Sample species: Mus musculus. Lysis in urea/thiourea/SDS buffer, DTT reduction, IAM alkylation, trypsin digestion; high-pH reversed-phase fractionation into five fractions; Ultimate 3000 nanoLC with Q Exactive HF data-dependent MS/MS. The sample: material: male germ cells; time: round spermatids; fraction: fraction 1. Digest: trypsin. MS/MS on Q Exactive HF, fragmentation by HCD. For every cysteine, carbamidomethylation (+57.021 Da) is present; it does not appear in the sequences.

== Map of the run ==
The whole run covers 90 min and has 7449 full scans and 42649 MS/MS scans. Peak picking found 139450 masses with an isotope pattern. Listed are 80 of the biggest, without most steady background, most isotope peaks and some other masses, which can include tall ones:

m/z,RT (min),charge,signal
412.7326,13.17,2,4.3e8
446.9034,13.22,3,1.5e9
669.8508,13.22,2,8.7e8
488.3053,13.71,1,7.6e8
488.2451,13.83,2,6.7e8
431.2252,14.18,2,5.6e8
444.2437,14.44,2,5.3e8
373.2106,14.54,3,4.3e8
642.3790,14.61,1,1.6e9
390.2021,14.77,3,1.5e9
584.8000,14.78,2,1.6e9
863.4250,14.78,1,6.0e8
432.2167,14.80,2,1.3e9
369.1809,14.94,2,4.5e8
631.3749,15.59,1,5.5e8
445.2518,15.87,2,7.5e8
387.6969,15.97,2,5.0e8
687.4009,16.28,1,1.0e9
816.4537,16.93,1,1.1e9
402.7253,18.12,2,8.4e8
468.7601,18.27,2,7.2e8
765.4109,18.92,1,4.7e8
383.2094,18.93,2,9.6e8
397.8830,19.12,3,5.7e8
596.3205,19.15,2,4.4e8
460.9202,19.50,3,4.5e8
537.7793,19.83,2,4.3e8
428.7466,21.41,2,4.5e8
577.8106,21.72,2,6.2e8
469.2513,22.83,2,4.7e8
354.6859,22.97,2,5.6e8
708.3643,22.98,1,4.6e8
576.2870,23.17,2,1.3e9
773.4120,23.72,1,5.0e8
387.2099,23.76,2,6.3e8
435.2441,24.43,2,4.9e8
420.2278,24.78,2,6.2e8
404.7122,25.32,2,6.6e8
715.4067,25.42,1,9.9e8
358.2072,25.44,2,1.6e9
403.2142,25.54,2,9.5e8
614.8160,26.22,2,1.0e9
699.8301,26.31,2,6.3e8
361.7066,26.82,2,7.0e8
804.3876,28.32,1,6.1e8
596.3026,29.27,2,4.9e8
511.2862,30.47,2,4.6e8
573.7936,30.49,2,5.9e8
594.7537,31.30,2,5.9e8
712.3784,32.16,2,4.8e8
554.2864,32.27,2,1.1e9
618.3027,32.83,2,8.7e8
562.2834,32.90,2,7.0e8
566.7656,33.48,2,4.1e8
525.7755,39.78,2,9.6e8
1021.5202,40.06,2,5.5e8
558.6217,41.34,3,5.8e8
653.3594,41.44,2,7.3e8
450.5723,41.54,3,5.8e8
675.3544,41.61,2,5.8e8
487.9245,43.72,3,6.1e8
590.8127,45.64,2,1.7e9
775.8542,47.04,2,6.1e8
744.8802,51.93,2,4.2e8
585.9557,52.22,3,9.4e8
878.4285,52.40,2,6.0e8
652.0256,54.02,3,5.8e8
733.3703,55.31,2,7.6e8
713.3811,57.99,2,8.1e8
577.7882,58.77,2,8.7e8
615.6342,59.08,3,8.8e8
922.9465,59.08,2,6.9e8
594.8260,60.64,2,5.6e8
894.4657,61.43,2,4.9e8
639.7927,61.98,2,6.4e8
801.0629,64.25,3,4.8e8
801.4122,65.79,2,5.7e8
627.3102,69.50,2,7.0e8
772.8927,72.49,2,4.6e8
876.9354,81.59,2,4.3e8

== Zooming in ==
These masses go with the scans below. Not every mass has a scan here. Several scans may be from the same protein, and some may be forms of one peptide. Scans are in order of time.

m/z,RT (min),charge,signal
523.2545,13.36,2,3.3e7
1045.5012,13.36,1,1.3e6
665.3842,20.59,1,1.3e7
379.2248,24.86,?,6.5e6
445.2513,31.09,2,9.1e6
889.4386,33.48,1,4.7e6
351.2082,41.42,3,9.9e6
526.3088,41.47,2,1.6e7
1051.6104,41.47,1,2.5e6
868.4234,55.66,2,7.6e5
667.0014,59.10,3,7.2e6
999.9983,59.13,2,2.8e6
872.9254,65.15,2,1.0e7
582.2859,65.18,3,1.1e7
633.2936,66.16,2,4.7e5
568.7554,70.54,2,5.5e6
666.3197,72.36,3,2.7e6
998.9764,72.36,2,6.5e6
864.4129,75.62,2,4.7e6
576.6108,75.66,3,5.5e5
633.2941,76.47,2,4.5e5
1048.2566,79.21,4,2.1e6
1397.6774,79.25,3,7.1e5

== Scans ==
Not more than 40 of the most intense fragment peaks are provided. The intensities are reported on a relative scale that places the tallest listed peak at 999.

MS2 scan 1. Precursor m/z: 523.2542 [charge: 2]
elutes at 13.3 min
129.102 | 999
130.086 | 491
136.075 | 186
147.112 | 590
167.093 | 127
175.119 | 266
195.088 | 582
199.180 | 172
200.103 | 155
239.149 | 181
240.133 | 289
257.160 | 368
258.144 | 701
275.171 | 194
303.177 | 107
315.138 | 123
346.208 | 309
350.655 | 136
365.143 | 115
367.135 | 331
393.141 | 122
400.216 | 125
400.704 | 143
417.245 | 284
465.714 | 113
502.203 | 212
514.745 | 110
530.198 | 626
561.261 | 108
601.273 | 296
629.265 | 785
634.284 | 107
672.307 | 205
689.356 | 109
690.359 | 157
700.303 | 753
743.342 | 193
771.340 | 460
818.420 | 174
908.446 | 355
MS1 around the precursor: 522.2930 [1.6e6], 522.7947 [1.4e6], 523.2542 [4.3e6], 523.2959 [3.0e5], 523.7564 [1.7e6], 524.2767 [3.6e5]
Ion assignments:
m/z 129.102: y1-H2O
m/z 629.265: b6
m/z 700.303: b7
m/z 258.144: y2-NH3
m/z 530.198: b5
m/z 147.112: y1
m/z 195.088: b2
m/z 130.086: y1-NH3
m/z 771.340: b8
m/z 257.160: y2-H2O
m/z 908.446: y9
m/z 367.135: b4
m/z 346.208: y3
m/z 601.273: a6
m/z 417.245: y4
m/z 502.203: a5
m/z 672.307: a7
m/z 275.171: y2
m/z 743.342: a8
m/z 136.075: Y immonium
m/z 200.103: AQ internal
m/z 350.655: b7 2+
m/z 167.093: a2
m/z 400.216: y4-NH3
m/z 315.138: b6 2+
m/z 393.141: GGDY internal
m/z 514.745: p-NH3 2+
Likeliest peptide: HGGDYVAAQK
Chance of being right: 99%
Protein: Protein OSCP1 (Oscp1, Q8BHW2)

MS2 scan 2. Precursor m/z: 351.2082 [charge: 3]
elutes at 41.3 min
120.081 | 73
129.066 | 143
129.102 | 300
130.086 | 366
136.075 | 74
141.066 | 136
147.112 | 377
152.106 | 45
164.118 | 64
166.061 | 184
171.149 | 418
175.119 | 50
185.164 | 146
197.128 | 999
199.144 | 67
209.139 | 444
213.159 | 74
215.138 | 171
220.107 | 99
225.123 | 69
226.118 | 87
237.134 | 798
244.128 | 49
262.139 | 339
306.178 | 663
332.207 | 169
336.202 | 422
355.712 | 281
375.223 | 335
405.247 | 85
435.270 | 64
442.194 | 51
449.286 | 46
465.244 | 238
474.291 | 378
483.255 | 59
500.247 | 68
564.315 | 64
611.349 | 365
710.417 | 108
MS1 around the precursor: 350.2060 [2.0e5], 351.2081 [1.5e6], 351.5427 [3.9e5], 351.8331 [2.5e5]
Ion assignments:
m/z 306.178: y5 2+
m/z 336.202: VVH internal
m/z 474.291: y4
m/z 147.112: y1
m/z 130.086: y1-NH3
m/z 611.349: y5
m/z 262.139: y2
m/z 375.223: y3
m/z 129.102: y1-H2O
m/z 355.712: y6 2+
m/z 465.244: HVLD internal
m/z 215.138: a2
m/z 710.417: y6
m/z 405.247: y7 2+
m/z 225.123: b2-H2O
m/z 435.270: VVHV internal
m/z 244.128: y2-H2O
m/z 449.286: LVVH internal
Likeliest peptide: ELVVHVLDK
Chance of being right: 99%
Protein: Tudor domain-containing protein 6 (Tdrd6, P61407)

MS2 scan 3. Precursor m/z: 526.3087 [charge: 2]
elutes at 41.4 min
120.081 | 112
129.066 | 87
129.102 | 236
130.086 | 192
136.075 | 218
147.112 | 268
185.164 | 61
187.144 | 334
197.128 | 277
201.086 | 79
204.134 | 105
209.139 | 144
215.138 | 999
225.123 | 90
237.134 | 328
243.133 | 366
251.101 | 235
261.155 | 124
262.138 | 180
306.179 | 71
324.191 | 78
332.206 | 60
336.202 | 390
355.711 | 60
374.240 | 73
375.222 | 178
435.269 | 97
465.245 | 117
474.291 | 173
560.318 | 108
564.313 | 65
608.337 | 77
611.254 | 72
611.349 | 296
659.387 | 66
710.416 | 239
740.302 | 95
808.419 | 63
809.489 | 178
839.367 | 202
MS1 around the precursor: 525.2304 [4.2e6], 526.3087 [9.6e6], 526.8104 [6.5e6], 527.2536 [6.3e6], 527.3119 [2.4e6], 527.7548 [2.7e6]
The same neutral mass as scan 2, in a different charge state and at about the same time. Recurring here: that scan's y1, y2, y3, y4, y5, y5 2+, y6 and y6 2+.
Ion assignments:
m/z 215.138: a2
m/z 336.202: VVH internal
m/z 243.133: b2
m/z 237.134: VH internal
m/z 611.349: y5
m/z 147.112: y1
m/z 710.416: y6
m/z 129.102: y1-H2O
m/z 130.086: y1-NH3
m/z 262.138: y2
m/z 375.222: y3
m/z 809.489: y7
m/z 474.291: y4
m/z 209.139: VH-CO internal
m/z 465.245: HVLD internal
m/z 560.318: b5-H2O
m/z 435.269: VVHV internal
m/z 225.123: b2-H2O
m/z 324.191: b3-H2O
m/z 306.179: y5 2+
m/z 659.387: b6-H2O
m/z 355.711: y6 2+
Likeliest peptide: ELVVHVLDK
Chance of being right: 99%
Protein: Tudor domain-containing protein 6 (Tdrd6, P61407)

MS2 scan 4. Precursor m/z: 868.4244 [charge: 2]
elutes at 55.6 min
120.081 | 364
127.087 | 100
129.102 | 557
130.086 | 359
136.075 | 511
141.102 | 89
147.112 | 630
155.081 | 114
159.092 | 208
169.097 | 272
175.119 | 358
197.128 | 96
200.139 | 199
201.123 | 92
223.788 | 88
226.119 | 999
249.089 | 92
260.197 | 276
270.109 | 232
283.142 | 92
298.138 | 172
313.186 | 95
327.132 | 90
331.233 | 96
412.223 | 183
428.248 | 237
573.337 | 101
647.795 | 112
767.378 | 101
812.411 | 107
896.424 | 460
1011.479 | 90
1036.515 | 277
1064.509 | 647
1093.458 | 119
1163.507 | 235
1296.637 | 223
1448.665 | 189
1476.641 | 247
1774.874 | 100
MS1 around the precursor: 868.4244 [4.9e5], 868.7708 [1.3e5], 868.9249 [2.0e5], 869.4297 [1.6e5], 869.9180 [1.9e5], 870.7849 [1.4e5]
Ion assignments:
m/z 147.112: y1
m/z 129.102: y1-H2O
m/z 130.086: y1-NH3
m/z 260.197: y2
m/z 1476.641: b15
m/z 1163.507: b12
m/z 270.109: b3
m/z 1296.637: y12
m/z 1448.665: a15
m/z 155.081: b2
m/z 573.337: y5
m/z 127.087: a2
m/z 331.233: y3
m/z 313.186: QAI internal
m/z 1011.479: y9
m/z 327.132: b4
Likeliest peptide: GPDGLTALEATDNQAIK, carrying a sodium ion in place of a proton (+21.982 Da) at an undetermined site
Chance of being right: 90%
Protein: Myotrophin (Mtpn, P62774)

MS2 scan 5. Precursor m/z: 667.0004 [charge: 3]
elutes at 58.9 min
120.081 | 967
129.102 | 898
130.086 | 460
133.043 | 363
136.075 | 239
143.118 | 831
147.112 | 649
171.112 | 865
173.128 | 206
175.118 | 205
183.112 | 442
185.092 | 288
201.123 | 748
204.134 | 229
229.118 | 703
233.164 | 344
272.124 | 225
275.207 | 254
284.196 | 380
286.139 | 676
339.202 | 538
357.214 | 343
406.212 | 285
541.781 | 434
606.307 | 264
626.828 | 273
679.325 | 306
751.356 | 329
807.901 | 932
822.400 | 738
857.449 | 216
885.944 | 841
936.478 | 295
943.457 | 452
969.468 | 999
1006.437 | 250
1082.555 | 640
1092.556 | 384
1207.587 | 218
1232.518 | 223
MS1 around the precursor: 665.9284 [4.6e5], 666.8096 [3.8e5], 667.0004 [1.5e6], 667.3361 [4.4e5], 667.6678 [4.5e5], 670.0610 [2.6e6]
Ion assignments:
m/z 807.901: y13 2+
m/z 129.102: y1-H2O
m/z 885.944: y15 2+
m/z 201.123: a2
m/z 229.118: b2
m/z 286.139: b3
m/z 147.112: y1
m/z 130.086: y1-NH3
m/z 943.457: y16 2+
m/z 133.043: C(cam) immonium
m/z 751.356: y12 2+
m/z 679.325: y5
m/z 406.212: y3
m/z 1006.437: y8
m/z 272.124: DGV internal
m/z 1232.518: y10
Likeliest peptide: LDGVILRPEPDDLCCVK
Chance of being right: 99%
Protein: Tudor domain-containing protein 6 (Tdrd6, P61407)

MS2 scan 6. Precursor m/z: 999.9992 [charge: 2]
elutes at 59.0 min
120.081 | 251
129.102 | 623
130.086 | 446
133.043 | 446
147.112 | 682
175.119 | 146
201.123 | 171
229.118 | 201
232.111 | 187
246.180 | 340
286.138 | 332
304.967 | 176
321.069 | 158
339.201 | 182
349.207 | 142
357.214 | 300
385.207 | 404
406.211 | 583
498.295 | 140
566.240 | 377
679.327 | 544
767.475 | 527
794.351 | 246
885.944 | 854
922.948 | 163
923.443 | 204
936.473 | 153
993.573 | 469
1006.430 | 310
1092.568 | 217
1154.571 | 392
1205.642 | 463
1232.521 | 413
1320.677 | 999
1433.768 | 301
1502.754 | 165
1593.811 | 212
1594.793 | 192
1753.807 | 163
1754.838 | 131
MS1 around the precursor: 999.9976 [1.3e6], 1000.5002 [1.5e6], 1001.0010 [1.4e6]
The same neutral mass as scan 5, in a different charge state and at about the same time. Shared peaks include scan 5's b2, b3, y1, y3, y5, y8, y10 and y15 2+.
Ion assignments:
m/z 1320.677: b12
m/z 885.944: y15 2+
m/z 147.112: y1
m/z 129.102: y1-H2O
m/z 406.211: y3
m/z 679.327: y5
m/z 767.475: b7
m/z 993.573: b9
m/z 1205.642: b11
m/z 130.086: y1-NH3
m/z 133.043: C(cam) immonium
m/z 1232.521: y10
m/z 385.207: b4
m/z 566.240: y4
m/z 246.180: y2
m/z 286.138: b3
m/z 1006.430: y8
m/z 1433.768: b13
m/z 357.214: a4
m/z 794.351: y6
m/z 229.118: b2
m/z 201.123: a2
m/z 1753.807: b15
m/z 321.069: CC internal
m/z 498.295: b5
Likeliest peptide: LDGVILRPEPDDLCCVK
Chance of being right: 99%
Protein: Tudor domain-containing protein 6 (Tdrd6, P61407)

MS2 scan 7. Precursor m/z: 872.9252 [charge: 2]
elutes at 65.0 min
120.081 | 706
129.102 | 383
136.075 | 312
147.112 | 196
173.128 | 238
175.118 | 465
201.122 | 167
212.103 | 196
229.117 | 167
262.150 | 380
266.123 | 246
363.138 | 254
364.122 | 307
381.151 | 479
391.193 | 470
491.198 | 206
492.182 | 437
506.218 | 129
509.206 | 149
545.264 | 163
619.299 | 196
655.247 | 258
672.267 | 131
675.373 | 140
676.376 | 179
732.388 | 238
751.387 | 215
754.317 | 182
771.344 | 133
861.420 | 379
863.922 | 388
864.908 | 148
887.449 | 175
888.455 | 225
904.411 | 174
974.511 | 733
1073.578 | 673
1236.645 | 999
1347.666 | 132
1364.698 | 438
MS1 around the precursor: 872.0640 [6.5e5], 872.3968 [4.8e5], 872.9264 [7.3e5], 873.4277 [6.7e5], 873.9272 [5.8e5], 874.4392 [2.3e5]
Ion assignments:
m/z 1236.645: y10
m/z 974.511: y8
m/z 1073.578: y9
m/z 381.151: b3
m/z 391.193: y3
m/z 175.118: y1
m/z 1364.698: y11
m/z 492.182: b4-NH3
m/z 863.922: p-H2O 2+
m/z 262.150: y2
m/z 861.420: y7
m/z 136.075: Y immonium
m/z 364.122: b3-NH3
m/z 655.247: b5-NH3
m/z 363.138: b3-H2O
m/z 266.123: HQ internal
m/z 732.388: y6
m/z 751.387: y12 2+
m/z 491.198: b4-H2O
m/z 619.299: y5
m/z 754.317: b6-NH3
m/z 229.117: LD internal
m/z 201.122: LD-CO internal
m/z 509.206: b4
m/z 771.344: b6
m/z 1347.666: y11-NH3
m/z 672.267: b5
m/z 506.218: y4
Likeliest peptide: QDHQYVIEILDESR
Chance of being right: 99%
Protein: Tudor domain-containing protein 6 (Tdrd6, P61407)

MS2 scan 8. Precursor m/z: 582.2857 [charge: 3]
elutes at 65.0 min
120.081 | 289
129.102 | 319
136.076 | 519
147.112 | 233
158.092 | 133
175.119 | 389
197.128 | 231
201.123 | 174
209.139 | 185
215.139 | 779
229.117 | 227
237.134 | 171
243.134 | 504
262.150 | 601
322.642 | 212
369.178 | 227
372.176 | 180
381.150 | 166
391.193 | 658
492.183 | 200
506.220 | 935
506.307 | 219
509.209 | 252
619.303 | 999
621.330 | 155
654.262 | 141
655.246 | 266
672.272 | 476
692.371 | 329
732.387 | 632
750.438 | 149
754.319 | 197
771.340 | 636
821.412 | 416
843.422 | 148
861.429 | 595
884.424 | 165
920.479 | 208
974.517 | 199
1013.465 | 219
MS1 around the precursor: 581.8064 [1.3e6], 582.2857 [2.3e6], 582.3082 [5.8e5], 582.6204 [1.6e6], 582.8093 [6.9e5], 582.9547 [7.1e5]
The same neutral mass as scan 7, at another charge and at about the same time. Shared peaks include that scan's y1, y2, y3, y4, y5, y6, y7 and y8.
Ion assignments:
m/z 619.303: y5
m/z 506.220: y4
m/z 215.139: IE-CO internal
m/z 391.193: y3
m/z 771.340: b6
m/z 732.387: y6
m/z 262.150: y2
m/z 861.429: y7
m/z 136.076: Y immonium
m/z 243.134: IE internal
m/z 672.272: b5
m/z 175.119: y1
m/z 655.246: b5-NH3
m/z 509.209: b4
m/z 229.117: LD internal
m/z 1013.465: b8
m/z 492.183: b4-NH3
m/z 974.517: y8
m/z 754.319: b6-NH3
m/z 201.123: LD-CO internal
m/z 381.150: b3
m/z 884.424: b7
m/z 843.422: y7-H2O
m/z 654.262: b5-H2O
m/z 158.092: y1-NH3
Likeliest peptide: QDHQYVIEILDESR
Chance of being right: 99%
Protein: Tudor domain-containing protein 6 (Tdrd6, P61407)

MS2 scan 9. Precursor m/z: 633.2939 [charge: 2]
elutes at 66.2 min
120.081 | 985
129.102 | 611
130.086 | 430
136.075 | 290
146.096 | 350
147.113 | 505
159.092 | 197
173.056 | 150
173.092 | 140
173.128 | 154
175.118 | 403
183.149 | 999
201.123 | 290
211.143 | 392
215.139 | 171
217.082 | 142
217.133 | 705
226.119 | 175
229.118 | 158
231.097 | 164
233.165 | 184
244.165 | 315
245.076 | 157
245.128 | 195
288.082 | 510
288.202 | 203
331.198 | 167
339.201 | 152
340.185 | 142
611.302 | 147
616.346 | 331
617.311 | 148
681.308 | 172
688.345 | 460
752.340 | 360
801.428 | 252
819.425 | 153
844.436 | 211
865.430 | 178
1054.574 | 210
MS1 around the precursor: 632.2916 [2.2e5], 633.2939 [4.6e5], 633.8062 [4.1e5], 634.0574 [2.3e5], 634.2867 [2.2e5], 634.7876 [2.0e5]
Ion assignments:
m/z 288.082: b3
m/z 688.345: y6-CH4SO
m/z 752.340: y6
m/z 801.428: y7-CH4SO
m/z 288.202: y2
m/z 865.430: y7
m/z 681.308: y5
m/z 173.056: b2
Likeliest peptide: GDDLLAMM(+15.99)DRL
Chance of being right: 50%
Alternative assignments: GDDLLAM(+15.99)MDRL, probability 40%
These differ only in where the modification sits.
Protein: Protein OSCP1 (Oscp1, Q8BHW2)

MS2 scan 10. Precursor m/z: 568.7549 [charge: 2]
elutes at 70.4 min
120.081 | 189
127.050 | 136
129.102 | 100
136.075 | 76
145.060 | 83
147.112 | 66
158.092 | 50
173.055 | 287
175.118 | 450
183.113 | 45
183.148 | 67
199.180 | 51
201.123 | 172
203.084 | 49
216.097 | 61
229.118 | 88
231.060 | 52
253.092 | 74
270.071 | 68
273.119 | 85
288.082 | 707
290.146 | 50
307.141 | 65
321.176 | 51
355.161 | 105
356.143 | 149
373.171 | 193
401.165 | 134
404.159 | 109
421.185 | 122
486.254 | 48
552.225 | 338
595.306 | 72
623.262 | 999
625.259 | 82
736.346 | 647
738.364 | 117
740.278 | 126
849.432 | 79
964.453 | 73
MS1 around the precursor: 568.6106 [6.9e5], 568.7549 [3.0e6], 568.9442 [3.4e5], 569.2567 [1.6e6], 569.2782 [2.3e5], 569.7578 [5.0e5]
Ion assignments:
m/z 623.262: y5
m/z 288.082: b3
m/z 736.346: y6
m/z 175.118: y1
m/z 552.225: y4
m/z 173.055: b2
m/z 373.171: a4
m/z 201.123: DL-CO internal
m/z 401.165: b4
m/z 421.185: y3
m/z 404.159: y3-NH3
m/z 229.118: DL internal
m/z 273.119: y2-NH3
m/z 145.060: a2
m/z 849.432: y7
m/z 964.453: y8
m/z 270.071: b3-H2O
m/z 231.060: DD internal
m/z 158.092: y1-NH3
m/z 290.146: y2
m/z 203.084: AM internal
Likeliest peptide: GDDLLAMMDR
Chance of being right: 99%
Protein: Protein OSCP1 (Oscp1, Q8BHW2)

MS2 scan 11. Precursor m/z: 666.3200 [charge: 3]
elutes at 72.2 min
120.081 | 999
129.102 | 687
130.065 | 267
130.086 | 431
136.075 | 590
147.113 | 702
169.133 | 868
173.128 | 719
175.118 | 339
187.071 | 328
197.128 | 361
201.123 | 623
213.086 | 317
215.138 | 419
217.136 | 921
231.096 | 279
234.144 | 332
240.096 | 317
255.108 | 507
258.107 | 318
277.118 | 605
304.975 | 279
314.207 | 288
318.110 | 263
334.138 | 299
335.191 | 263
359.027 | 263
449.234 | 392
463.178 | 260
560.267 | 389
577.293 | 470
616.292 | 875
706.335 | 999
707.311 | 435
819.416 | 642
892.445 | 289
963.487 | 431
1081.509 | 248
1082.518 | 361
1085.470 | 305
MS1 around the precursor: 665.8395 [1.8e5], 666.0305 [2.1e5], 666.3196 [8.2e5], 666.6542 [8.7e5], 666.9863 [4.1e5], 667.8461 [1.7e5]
Ion assignments:
m/z 706.335: y6
m/z 120.081: F immonium
m/z 217.136: a2
m/z 147.113: y1
m/z 129.102: y1-H2O
m/z 819.416: y7
m/z 577.293: y5
m/z 707.311: b6
m/z 130.086: y1-NH3
m/z 449.234: y4
m/z 560.267: y5-NH3
m/z 234.144: y2
m/z 334.138: GEF internal
m/z 335.191: y3
m/z 318.110: MGE internal
m/z 463.178: GEFE internal
Likeliest peptide: IMGEFEITEQLEQNTSK
Chance of being right: 99%
Protein: Protein OSCP1 (Oscp1, Q8BHW2)

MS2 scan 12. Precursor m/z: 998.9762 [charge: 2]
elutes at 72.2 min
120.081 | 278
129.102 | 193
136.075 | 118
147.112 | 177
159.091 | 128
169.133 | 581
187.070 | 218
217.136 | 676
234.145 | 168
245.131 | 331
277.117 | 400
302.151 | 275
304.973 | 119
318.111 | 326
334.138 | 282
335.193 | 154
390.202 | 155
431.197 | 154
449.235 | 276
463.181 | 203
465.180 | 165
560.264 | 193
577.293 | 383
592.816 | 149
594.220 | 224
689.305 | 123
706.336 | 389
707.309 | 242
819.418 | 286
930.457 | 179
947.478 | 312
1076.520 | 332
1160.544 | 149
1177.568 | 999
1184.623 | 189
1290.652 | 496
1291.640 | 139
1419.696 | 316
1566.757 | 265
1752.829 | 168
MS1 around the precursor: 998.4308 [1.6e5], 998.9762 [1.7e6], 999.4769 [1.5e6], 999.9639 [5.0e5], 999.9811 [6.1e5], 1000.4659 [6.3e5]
The same neutral mass as scan 11, in a different charge state and at about the same time. Recurring here: scan 11's b6, y1, y2, y3, y4, y5, y6 and y7.
Ion assignments:
m/z 1177.568: y10
m/z 217.136: a2
m/z 1290.652: y11
m/z 277.117: EF internal
m/z 706.336: y6
m/z 577.293: y5
m/z 1076.520: y9
m/z 245.131: b2
m/z 318.111: MGE internal
m/z 1419.696: y12
m/z 947.478: y8
m/z 819.418: y7
m/z 334.138: GEF internal
m/z 120.081: F immonium
m/z 449.235: y4
m/z 302.151: b3
m/z 1566.757: y13
m/z 707.309: b6
m/z 187.070: GE internal
m/z 463.181: GEFE internal
m/z 129.102: y1-H2O
m/z 930.457: y8-NH3
m/z 147.112: y1
m/z 1752.829: y15
m/z 234.145: y2
m/z 465.180: MGEF internal
m/z 390.202: FEI internal
m/z 431.197: b4
m/z 335.193: y3
Likeliest peptide: IMGEFEITEQLEQNTSK
Chance of being right: 99%
Protein: Protein OSCP1 (Oscp1, Q8BHW2)

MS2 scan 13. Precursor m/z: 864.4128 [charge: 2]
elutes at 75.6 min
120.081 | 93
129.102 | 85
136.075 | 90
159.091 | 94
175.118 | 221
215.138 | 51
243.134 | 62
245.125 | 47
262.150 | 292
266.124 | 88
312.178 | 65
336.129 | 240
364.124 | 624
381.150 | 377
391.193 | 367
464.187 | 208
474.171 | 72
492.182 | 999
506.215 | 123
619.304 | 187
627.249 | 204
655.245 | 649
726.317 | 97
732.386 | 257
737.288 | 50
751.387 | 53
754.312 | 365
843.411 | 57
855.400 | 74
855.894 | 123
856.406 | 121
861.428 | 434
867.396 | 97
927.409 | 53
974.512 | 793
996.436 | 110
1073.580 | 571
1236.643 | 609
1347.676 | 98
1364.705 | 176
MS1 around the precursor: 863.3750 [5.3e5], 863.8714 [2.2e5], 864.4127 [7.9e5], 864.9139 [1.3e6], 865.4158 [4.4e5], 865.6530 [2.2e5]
Against scan 8, this peptide measures about 17.02 Da lighter. Recurring here: that scan's y1, y2, y3, y4, y5, y6, y7 and y8. Shifted by that mass: that scan's b3 to 364.124, b4 to 492.182, b5 to 655.245, b6 to 754.312, b7 to 867.396.
Ion assignments:
m/z 492.182: b4
m/z 974.512: y8
m/z 655.245: b5
m/z 364.124: b3
m/z 1236.643: y10
m/z 1073.580: y9
m/z 861.428: y7
m/z 381.150: DHQ internal
m/z 391.193: y3
m/z 754.312: b6
m/z 262.150: y2
m/z 732.386: y6
m/z 336.129: a3
m/z 175.118: y1
m/z 464.187: a4
m/z 627.249: a5
m/z 619.304: y5
m/z 1364.705: y11
m/z 855.894: p-NH3 2+
m/z 506.215: y4
m/z 996.436: b8
m/z 1347.676: y11-NH3
m/z 726.317: a6
m/z 867.396: b7
m/z 136.075: Y immonium
m/z 266.124: HQ internal
m/z 855.400: p-H2O 2+
m/z 474.171: b4-H2O
m/z 243.134: IE internal
m/z 843.411: y7-H2O
m/z 751.387: y12 2+
m/z 215.138: IE-CO internal
m/z 737.288: b6-NH3
m/z 245.125: y2-NH3
Likeliest peptide: (-17.03)-QDHQYVIEILDESR
Chance of being right: 99%
Protein: Tudor domain-containing protein 6 (Tdrd6, P61407)

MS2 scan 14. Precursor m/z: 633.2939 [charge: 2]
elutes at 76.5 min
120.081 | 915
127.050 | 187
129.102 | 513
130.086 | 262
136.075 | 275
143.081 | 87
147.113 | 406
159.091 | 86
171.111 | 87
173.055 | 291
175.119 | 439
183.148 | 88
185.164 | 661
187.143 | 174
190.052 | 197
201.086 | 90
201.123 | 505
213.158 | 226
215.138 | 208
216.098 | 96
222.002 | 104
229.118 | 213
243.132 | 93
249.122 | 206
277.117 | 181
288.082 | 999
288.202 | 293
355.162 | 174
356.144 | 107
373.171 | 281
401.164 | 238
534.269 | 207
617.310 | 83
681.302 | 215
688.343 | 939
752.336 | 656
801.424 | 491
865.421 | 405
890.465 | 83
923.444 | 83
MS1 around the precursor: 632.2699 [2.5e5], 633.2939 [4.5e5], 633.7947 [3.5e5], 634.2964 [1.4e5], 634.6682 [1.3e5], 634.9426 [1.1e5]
Relative to scan 10, this peptide measures about 129.08 Da heavier. Shared peaks include that scan's b2, b3 and b4. Shifted by that mass: that scan's y4 to 681.302 (y5 here), y5 to 752.336 (y6 here), y6 to 865.421 (y7 here).
Ion assignments:
m/z 288.082: b3
m/z 688.343: y6-CH4SO
m/z 752.336: y6
m/z 801.424: y7-CH4SO
m/z 865.421: y7
m/z 288.202: y2
m/z 173.055: b2
m/z 373.171: a4
m/z 401.164: b4
m/z 681.302: y5
m/z 534.269: y4
Likeliest peptide: GDDLLAM(+15.99)MDRL
Chance of being right: 95%
Protein: Protein OSCP1 (Oscp1, Q8BHW2)

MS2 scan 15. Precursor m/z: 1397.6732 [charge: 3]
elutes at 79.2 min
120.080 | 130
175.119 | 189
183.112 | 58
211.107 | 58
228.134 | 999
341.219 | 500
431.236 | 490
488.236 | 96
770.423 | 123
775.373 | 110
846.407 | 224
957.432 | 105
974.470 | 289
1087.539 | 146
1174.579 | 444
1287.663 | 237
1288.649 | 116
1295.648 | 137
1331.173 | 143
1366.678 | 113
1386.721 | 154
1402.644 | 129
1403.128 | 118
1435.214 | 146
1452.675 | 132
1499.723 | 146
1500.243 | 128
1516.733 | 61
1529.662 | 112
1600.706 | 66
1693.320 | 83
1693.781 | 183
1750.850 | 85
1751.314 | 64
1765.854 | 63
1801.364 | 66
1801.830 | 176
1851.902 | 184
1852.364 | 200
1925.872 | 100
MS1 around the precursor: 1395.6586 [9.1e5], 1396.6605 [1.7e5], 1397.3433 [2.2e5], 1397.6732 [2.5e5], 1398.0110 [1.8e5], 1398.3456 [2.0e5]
Ion assignments:
m/z 228.134: b2
m/z 341.219: b3
m/z 431.236: y3
m/z 1174.579: y10
m/z 974.470: y8
m/z 1287.663: y11
m/z 846.407: y7
m/z 175.119: y1
m/z 1851.902: y32 2+
m/z 1386.721: y12
m/z 1435.214: y25 2+
m/z 1499.723: y26 2+
m/z 1087.539: y9
m/z 1331.173: y23 2+
m/z 1295.648: y22 2+
m/z 120.080: F immonium
m/z 1402.644: b24 2+
m/z 1366.678: y24 2+
m/z 1529.662: b13
m/z 775.373: y6
m/z 957.432: y8-NH3
m/z 1750.850: y30 2+
m/z 1693.320: y29 2+
m/z 1801.364: y31 2+
m/z 1600.706: b14
m/z 1765.854: y15
m/z 211.107: b2-NH3
Likeliest peptide: LNLFTTDEEEEHAALSRPEELSYEVISIQATQDQQR isolated at M+1
Chance of being right: 99%
Protein: Protein OSCP1 (Oscp1, Q8BHW2)

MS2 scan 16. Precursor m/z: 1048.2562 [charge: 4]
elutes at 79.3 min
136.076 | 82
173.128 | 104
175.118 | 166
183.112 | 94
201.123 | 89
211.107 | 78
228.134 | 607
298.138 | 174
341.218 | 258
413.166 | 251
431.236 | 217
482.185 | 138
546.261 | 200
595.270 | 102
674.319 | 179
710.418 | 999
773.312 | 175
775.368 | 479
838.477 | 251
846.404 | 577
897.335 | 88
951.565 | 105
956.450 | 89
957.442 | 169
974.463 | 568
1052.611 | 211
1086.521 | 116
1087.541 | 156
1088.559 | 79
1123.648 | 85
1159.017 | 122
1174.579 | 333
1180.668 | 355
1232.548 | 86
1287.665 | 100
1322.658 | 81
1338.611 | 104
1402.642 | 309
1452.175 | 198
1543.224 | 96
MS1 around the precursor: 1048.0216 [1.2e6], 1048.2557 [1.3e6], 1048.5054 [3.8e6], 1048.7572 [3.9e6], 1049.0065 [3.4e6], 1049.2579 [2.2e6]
Ion assignments:
m/z 228.134: b2
m/z 846.404: y7
m/z 974.463: y8
m/z 775.368: y6
m/z 1174.579: y10
m/z 1402.642: b24 2+
m/z 341.218: b3
m/z 431.236: y3
m/z 546.261: y4
m/z 1452.175: b25 2+
m/z 674.319: y5
m/z 957.442: y8-NH3
m/z 175.118: y1
m/z 1087.541: y9
m/z 173.128: LS-CO internal
m/z 1287.665: y11
m/z 1543.224: b27-H2O 2+
m/z 183.112: LS-H2O internal
m/z 956.450: y8-H2O
m/z 201.123: LS internal
m/z 136.076: Y immonium
m/z 1322.658: y23-NH3 2+
m/z 211.107: b2-NH3
Likeliest peptide: LNLFTTDEEEEHAALSRPEELSYEVISIQATQDQQR
Chance of being right: 90%
Protein: Protein OSCP1 (Oscp1, Q8BHW2)

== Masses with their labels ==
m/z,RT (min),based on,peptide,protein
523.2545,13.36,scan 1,HGGDYVAAQK,Oscp1
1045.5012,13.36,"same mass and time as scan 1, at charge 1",HGGDYVAAQK,Oscp1
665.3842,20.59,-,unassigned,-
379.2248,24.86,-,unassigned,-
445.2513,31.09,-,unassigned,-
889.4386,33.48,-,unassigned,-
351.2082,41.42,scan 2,ELVVHVLDK,Tdrd6
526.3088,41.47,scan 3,ELVVHVLDK,Tdrd6
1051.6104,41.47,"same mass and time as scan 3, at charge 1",ELVVHVLDK,Tdrd6
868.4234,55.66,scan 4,GPDGLTALEATDNQAIK with a sodium ion in place of a proton (+21.982 Da); the site is not settled,Mtpn
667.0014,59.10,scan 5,LDGVILRPEPDDLCCVK,Tdrd6
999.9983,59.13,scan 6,LDGVILRPEPDDLCCVK,Tdrd6
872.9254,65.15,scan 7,QDHQYVIEILDESR,Tdrd6
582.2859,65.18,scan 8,QDHQYVIEILDESR,Tdrd6
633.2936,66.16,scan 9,GDDLLAMM(+15.99)DRL (site uncertain),Oscp1
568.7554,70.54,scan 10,GDDLLAMMDR,Oscp1
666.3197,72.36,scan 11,IMGEFEITEQLEQNTSK,Oscp1
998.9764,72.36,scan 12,IMGEFEITEQLEQNTSK,Oscp1
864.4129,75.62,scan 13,(-17.03)-QDHQYVIEILDESR,Tdrd6
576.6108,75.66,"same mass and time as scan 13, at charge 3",(-17.03)-QDHQYVIEILDESR,Tdrd6
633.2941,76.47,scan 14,GDDLLAM(+15.99)MDRL,Oscp1
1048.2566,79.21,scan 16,LNLFTTDEEEEHAALSRPEELSYEVISIQATQDQQR,Oscp1
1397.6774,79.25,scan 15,LNLFTTDEEEEHAALSRPEELSYEVISIQATQDQQR isolated at M+1,Oscp1

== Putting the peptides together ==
- Scans 1, 9, 10, 11, 12, 14, 15 and 16: 5 peptides of Protein OSCP1 (Oscp1, Q8BHW2). These scans cover residues 223-232, 310-345 and 352-379 of its 379 residues.
- Scans 2, 3, 5, 6, 7, 8 and 13: 3 peptides of Tudor domain-containing protein 6 (Tdrd6, P61407). These scans cover residues 536-552 and 634-656 of its 2134 residues.